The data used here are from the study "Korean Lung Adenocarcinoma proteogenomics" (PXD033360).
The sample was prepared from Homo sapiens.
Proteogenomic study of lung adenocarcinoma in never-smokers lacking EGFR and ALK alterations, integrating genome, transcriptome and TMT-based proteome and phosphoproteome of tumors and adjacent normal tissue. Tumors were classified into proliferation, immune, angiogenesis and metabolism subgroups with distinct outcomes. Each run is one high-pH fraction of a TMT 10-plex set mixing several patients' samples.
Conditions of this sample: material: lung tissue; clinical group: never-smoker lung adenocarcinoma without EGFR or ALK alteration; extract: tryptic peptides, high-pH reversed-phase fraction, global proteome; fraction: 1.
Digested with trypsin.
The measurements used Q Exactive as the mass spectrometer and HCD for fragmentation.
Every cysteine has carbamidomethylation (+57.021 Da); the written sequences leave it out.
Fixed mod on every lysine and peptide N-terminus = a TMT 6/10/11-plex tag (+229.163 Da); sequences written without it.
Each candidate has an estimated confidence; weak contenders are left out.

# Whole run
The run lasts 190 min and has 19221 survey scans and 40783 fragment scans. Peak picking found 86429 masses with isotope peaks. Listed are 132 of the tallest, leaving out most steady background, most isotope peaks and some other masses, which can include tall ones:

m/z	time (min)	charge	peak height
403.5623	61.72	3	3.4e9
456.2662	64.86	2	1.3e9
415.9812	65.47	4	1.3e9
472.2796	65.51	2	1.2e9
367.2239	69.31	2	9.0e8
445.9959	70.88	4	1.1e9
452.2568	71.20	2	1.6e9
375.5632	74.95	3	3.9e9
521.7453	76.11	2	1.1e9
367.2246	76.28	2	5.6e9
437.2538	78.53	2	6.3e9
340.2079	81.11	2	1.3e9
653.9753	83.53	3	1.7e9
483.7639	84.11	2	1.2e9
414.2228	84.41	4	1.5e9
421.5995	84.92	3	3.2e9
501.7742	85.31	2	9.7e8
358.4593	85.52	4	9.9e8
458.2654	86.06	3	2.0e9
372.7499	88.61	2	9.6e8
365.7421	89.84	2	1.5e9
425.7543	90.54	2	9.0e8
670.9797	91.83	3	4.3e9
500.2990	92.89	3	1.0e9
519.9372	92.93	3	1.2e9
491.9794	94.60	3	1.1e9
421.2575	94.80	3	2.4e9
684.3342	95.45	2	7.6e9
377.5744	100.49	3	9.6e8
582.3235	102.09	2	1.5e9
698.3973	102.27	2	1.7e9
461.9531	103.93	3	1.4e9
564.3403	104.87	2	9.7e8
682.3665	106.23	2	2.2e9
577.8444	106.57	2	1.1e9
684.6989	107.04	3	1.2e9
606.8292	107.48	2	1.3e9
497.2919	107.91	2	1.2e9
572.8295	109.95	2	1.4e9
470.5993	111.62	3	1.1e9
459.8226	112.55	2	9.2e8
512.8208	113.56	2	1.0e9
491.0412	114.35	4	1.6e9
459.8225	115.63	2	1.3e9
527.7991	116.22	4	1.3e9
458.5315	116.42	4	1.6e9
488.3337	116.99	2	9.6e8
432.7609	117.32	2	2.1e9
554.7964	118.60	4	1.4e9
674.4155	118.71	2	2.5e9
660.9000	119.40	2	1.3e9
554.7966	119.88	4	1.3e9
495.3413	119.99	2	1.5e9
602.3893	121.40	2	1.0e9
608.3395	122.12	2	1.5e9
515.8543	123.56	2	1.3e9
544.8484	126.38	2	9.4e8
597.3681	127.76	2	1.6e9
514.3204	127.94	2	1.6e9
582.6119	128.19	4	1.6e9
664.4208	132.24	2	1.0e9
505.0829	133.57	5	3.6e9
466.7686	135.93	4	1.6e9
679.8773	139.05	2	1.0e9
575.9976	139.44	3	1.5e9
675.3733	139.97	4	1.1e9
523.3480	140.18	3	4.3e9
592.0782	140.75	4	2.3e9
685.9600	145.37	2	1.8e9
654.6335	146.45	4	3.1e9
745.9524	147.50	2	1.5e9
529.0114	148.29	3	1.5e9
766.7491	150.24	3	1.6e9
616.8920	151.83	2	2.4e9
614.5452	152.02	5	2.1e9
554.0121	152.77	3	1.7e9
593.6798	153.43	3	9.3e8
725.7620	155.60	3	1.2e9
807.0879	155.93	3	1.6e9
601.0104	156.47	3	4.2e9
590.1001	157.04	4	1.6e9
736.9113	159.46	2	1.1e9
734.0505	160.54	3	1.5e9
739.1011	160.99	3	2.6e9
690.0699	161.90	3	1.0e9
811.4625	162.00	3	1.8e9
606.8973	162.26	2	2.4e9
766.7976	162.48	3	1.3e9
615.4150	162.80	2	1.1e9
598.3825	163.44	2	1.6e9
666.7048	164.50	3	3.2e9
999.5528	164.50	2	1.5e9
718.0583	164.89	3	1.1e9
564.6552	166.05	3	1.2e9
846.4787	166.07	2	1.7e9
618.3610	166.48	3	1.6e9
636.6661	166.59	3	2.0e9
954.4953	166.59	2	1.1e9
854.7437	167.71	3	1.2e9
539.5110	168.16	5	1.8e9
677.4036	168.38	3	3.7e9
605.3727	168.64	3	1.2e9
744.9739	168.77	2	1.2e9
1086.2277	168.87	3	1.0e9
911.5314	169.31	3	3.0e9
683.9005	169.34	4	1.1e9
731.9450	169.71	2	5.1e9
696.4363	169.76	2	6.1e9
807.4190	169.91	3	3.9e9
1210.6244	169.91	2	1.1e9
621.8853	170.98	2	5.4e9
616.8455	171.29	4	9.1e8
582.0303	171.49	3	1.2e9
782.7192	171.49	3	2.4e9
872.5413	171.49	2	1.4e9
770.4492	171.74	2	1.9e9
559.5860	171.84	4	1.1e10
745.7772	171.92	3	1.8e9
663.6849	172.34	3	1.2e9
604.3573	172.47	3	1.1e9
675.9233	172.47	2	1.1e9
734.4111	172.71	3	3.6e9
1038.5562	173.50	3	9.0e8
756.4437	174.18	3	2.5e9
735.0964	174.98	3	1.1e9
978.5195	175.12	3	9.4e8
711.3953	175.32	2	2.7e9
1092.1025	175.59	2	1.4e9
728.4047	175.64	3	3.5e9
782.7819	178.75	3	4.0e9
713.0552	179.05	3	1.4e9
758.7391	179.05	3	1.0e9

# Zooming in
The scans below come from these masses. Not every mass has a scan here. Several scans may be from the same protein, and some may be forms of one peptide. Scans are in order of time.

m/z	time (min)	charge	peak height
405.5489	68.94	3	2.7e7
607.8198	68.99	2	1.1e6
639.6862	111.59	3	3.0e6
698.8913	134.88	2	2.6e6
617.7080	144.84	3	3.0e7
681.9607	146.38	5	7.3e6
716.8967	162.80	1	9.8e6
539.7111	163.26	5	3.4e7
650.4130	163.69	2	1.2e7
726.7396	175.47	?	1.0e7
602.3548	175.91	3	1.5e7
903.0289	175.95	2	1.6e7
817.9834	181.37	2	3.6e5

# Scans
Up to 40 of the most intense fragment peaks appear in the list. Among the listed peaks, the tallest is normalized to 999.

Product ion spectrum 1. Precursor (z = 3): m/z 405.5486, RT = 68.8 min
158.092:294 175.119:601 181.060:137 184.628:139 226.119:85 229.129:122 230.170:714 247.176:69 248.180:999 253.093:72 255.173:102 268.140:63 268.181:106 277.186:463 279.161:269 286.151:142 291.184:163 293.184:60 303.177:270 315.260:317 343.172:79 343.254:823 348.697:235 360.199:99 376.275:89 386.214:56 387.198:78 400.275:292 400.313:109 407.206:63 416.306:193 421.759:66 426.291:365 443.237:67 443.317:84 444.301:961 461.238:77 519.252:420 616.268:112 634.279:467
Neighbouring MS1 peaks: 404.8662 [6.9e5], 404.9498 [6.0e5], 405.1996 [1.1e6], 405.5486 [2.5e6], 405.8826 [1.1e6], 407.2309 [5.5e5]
Identified fragments: 158.092 = y1-NH3, 175.119 = y1, 229.129 = y2-NH3, 230.170 = tag ion, 253.093 = internal-HD, 286.151 = y3-NH3, 291.184 = b3²⁺, 303.177 = y3, 315.260 = a1, 343.254 = b1, 348.697 = b4²⁺, 386.214 = y4-H2O, 387.198 = y4-NH3, 416.306 = a2, 426.291 = b2-H2O, 444.301 = b2, 519.252 = y5, 616.268 = y6-H2O, 634.279 = y6
Candidate: LTHDDTGAR (confident)

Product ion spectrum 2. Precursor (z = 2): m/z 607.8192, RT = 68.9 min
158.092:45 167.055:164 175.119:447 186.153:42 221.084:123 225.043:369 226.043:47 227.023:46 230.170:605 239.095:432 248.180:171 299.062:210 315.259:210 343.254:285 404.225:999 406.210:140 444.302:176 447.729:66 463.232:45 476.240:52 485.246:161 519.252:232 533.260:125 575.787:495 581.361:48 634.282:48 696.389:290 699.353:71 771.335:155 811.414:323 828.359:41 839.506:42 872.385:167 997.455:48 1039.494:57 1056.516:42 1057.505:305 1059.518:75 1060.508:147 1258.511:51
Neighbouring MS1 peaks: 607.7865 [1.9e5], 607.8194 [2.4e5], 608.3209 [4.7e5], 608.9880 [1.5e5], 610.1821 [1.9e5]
Same neutral mass as scan 1, at another charge and at about the same time. The peaks in common include that scan's b1, b2, y1, y5 and y6.
Identified fragments: 158.092 = y1-NH3, 175.119 = y1, 230.170 = tag ion, 315.259 = a1, 343.254 = b1, 404.225 = y4, 406.210 = b5²⁺, 444.302 = b2, 447.729 = b6-H2O²⁺, 476.240 = b7-H2O²⁺, 485.246 = b7²⁺, 519.252 = y5, 581.361 = b3, 634.282 = y6, 696.389 = b4, 771.335 = y7, 811.414 = b5, 872.385 = y8
Candidate: LTHDDTGAR (confident)

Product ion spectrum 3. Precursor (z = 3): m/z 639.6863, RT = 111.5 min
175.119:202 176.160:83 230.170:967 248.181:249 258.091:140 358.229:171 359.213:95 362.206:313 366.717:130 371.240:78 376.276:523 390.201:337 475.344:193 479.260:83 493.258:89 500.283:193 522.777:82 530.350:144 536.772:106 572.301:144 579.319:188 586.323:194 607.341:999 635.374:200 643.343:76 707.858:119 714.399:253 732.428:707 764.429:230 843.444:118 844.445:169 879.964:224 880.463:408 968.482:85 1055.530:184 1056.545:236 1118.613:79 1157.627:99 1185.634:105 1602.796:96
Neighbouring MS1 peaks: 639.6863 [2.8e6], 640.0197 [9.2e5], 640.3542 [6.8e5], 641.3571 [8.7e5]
Identified fragments: 230.170 = tag ion, 362.206 = a1, 366.717 = y4²⁺, 376.276 = y1, 390.201 = b1, 475.344 = y2, 493.258 = b7²⁺, 536.772 = b8²⁺, 586.323 = b3, 635.374 = y3, 643.343 = b4, 732.428 = y4, 764.429 = y12²⁺, 968.482 = b7-NH3, 1118.613 = y8, 1157.627 = a9, 1185.634 = b9
Candidate: CPVGRGESLPCVK (confident)

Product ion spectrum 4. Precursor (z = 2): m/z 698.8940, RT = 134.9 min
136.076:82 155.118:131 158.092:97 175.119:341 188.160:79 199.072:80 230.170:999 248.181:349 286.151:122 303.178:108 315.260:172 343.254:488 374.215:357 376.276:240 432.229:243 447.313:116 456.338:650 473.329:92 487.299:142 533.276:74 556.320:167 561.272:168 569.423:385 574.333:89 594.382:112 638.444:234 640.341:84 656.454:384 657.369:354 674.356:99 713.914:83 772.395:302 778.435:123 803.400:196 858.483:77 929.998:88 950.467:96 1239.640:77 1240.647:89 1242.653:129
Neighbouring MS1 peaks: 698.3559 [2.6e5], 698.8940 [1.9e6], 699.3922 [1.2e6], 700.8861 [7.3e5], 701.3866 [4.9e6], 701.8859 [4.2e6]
Identified fragments: 230.170 = tag ion, 376.276 = y1, 432.229 = b2, 447.313 = y2, 533.276 = a3, 561.272 = b3, 594.382 = y3, 674.356 = b4, 803.400 = b5, 950.467 = b6
Candidate: SDELEFAK (probable)

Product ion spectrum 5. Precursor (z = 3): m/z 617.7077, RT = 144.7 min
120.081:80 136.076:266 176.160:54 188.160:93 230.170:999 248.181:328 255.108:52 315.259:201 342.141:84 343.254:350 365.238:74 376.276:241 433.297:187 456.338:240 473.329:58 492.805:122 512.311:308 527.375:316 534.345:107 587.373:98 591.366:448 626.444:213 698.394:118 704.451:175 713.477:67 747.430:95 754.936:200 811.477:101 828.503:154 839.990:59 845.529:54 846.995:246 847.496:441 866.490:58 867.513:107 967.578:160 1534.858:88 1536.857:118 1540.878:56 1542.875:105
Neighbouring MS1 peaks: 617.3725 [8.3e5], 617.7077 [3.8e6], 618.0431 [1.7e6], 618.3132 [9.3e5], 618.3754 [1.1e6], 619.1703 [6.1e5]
Identified fragments: 136.076 = imm Y, 230.170 = tag ion, 315.259 = a1, 343.254 = b1, 376.276 = y1, 433.297 = y2, 456.338 = b2, 492.805 = b7²⁺, 512.311 = y7²⁺, 527.375 = b3, 534.345 = y3, 591.366 = y4, 626.444 = b4, 698.394 = y11²⁺, 704.451 = y5, 713.477 = b5, 754.936 = y12²⁺, 828.503 = b6, 867.513 = y6, 967.578 = b7-NH3
Candidate: LLAVSDRYLGTGK (confident)

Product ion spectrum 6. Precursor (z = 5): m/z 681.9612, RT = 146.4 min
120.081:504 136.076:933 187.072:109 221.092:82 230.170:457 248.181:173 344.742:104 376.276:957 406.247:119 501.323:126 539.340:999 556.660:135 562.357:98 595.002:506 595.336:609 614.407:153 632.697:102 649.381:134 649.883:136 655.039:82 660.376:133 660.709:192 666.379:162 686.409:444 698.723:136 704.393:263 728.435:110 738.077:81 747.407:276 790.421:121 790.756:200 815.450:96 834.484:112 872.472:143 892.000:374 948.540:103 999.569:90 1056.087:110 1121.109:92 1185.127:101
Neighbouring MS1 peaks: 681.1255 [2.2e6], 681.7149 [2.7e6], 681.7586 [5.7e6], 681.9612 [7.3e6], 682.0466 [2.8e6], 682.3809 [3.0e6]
Identified fragments: 120.081 = imm F, 136.076 = imm Y, 187.072 = internal-GE, 221.092 = internal-YG, 230.170 = tag ion, 344.742 = b2²⁺, 376.276 = y1, 539.340 = y2, 556.660 = b10³⁺, 595.002 = b11³⁺, 595.336 = b11³⁺ isotope, 632.697 = b12³⁺, 666.379 = b13³⁺, 686.409 = y3, 704.393 = b14³⁺, 747.407 = b15³⁺, 790.421 = b16³⁺, 790.756 = b16³⁺ isotope, 815.450 = y4, 834.484 = b10²⁺, 872.472 = y5, 892.000 = b11²⁺, 948.540 = b12²⁺, 1056.087 = b14²⁺, 1185.127 = b16²⁺
Candidate: TKPIWTRNPDDITNEEYGEFYK via the M+2 peak (confident)

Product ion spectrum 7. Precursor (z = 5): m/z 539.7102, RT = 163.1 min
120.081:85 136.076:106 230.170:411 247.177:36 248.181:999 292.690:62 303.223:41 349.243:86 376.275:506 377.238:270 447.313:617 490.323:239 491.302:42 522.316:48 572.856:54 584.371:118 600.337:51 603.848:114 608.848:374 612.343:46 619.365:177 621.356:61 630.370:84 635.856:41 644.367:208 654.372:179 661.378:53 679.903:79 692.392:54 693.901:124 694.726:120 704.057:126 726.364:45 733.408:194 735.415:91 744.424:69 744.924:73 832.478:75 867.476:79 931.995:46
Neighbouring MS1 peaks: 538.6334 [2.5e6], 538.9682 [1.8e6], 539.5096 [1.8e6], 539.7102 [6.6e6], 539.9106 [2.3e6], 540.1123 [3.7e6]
Identified fragments: no ion series assigned
Candidate: unidentified

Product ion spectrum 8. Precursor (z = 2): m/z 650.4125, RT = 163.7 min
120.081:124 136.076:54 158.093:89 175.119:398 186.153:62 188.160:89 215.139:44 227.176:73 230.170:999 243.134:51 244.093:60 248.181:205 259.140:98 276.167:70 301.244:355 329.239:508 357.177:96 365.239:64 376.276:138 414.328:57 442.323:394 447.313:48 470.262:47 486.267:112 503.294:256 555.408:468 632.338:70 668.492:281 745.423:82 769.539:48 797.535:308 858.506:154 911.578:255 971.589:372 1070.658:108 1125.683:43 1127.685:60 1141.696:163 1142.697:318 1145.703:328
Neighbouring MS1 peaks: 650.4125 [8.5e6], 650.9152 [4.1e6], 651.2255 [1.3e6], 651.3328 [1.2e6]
Identified fragments: 158.093 = y1-NH3, 175.119 = y1, 215.139 = internal-LT, 227.176 = internal-IL, 230.170 = tag ion, 243.134 = internal-LE, 244.093 = internal-EN, 259.140 = y2-NH3, 276.167 = y2, 301.244 = a1, 329.239 = b1, 357.177 = internal-LEN, 414.328 = a2, 442.323 = b2, 470.262 = internal-LLEN, 486.267 = y4-NH3, 503.294 = y4, 555.408 = b3, 632.338 = y5, 668.492 = b4, 745.423 = y6, 769.539 = a5, 797.535 = b5, 858.506 = y7, 911.578 = b6, 971.589 = y8
Candidate: VILLENLTR (confident)

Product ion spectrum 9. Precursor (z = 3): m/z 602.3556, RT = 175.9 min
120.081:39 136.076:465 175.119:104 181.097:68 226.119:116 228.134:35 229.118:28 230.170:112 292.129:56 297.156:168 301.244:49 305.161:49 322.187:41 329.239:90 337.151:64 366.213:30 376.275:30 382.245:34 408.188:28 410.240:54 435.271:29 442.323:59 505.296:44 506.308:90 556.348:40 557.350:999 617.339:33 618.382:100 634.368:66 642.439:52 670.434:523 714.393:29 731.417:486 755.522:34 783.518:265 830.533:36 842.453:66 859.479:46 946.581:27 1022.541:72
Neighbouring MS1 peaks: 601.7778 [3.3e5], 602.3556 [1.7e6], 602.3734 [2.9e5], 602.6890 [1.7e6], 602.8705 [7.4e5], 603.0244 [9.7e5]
Identified fragments: 120.081 = imm F, 136.076 = imm Y, 175.119 = y1, 226.119 = internal-QP, 229.118 = internal-LD, 230.170 = tag ion, 292.129 = internal-YQ, 297.156 = internal-PQA, 301.244 = a1, 305.161 = y2-NH3, 322.187 = y2, 329.239 = b1, 366.213 = y6²⁺, 410.240 = internal-PQAI, 435.271 = y3, 442.323 = b2, 506.308 = y4, 557.350 = b3, 617.339 = y5-NH3, 634.368 = y5, 642.439 = a4, 670.434 = b4, 714.393 = y6-NH3, 731.417 = y6, 755.522 = a5, 783.518 = b5, 842.453 = y7-NH3, 859.479 = y7, 946.581 = b6, 1022.541 = y8
Candidate: VLDIIYQPQAIFR (confident)

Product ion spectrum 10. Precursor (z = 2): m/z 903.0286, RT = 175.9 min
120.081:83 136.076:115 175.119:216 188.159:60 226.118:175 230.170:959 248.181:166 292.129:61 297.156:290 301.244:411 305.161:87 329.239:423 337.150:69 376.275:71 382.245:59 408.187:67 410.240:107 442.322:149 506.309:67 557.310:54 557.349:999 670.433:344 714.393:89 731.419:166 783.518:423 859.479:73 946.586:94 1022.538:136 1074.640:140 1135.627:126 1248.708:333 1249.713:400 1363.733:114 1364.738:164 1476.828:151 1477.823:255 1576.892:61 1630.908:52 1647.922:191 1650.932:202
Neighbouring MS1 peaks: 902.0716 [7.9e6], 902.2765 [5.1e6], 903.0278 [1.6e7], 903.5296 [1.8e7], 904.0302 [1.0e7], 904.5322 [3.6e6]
Same neutral mass as scan 9, at another charge and at about the same time. The peaks in common include scan 9's b4, b5, b6, y1, y4, y6, y7 and y8.
Identified fragments: 120.081 = imm F, 136.076 = imm Y, 175.119 = y1, 226.118 = internal-QP, 230.170 = tag ion, 292.129 = internal-YQ, 297.156 = internal-PQA, 301.244 = a1, 305.161 = y2-NH3, 329.239 = b1, 410.240 = internal-PQAI, 442.322 = b2, 506.309 = y4, 557.310 = internal-PQAIF, 557.349 = b3, 670.433 = b4, 714.393 = y6-NH3, 731.419 = y6, 783.518 = b5, 859.479 = y7, 946.586 = b6, 1022.538 = y8, 1074.640 = b7, 1135.627 = y9, 1248.708 = y10, 1249.713 = y10 isotope, 1363.733 = y11, 1364.738 = y11 isotope, 1476.828 = y12, 1477.823 = y12 isotope
Candidate: VLDIIYQPQAIFR (confident)

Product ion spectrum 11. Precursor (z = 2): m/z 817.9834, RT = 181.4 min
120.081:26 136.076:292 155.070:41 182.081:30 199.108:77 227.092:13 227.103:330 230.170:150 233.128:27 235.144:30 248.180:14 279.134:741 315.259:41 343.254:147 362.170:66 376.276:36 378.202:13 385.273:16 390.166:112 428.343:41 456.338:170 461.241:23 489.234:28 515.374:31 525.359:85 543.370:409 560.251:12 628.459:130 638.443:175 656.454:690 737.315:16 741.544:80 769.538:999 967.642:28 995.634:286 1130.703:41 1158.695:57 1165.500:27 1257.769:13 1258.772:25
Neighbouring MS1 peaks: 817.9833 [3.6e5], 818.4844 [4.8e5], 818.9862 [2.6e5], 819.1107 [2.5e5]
Identified fragments: 136.076 = imm Y, 182.081 = y1, 199.108 = internal-PE-CO, 227.103 = internal-PE, 230.170 = tag ion, 279.134 = y2, 315.259 = a1, 343.254 = b1, 378.202 = y3, 390.166 = internal-PEY, 428.343 = a2, 456.338 = b2, 489.234 = internal-PEYV, 515.374 = a3, 525.359 = b3-H2O, 543.370 = b3, 628.459 = a4, 638.443 = b4-H2O, 656.454 = b4, 741.544 = a5, 769.538 = b5, 967.642 = a7, 995.634 = b7, 1130.703 = a8, 1158.695 = b8, 1257.769 = b9
Candidate: LLSLLPEYVVPY (confident)

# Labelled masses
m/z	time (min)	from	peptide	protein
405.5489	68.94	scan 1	LTHDDTGAR	PITRM1
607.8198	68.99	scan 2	LTHDDTGAR	PITRM1
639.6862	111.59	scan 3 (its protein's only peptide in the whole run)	CPVGRGESLPCVK	ITGA1 (rests on one peptide)
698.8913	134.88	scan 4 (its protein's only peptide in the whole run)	SDELEFAK	FZD6 (rests on one peptide)
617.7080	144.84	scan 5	LLAVSDRYLGTGK	PITRM1
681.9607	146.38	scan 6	TKPIWTRNPDDITNEEYGEFYK via the M+2 peak	HSP90AA1
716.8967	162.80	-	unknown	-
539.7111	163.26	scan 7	unknown	-
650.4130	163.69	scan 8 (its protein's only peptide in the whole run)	VILLENLTR	CUL7 (rests on one peptide)
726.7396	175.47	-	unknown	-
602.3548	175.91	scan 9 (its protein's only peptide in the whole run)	VLDIIYQPQAIFR	NLE1 (rests on one peptide)
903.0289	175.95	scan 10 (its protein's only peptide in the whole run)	VLDIIYQPQAIFR	NLE1 (rests on one peptide)
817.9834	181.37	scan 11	LLSLLPEYVVPY	PDS5A (or a close relative)

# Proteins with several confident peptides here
- Scans 1, 2 and 5: 2 peptides of Presequence protease, mitochondrial (PITRM1, Q5JRX3). These scans cover residues 67-75 and 1001-1013 of its 1037 residues.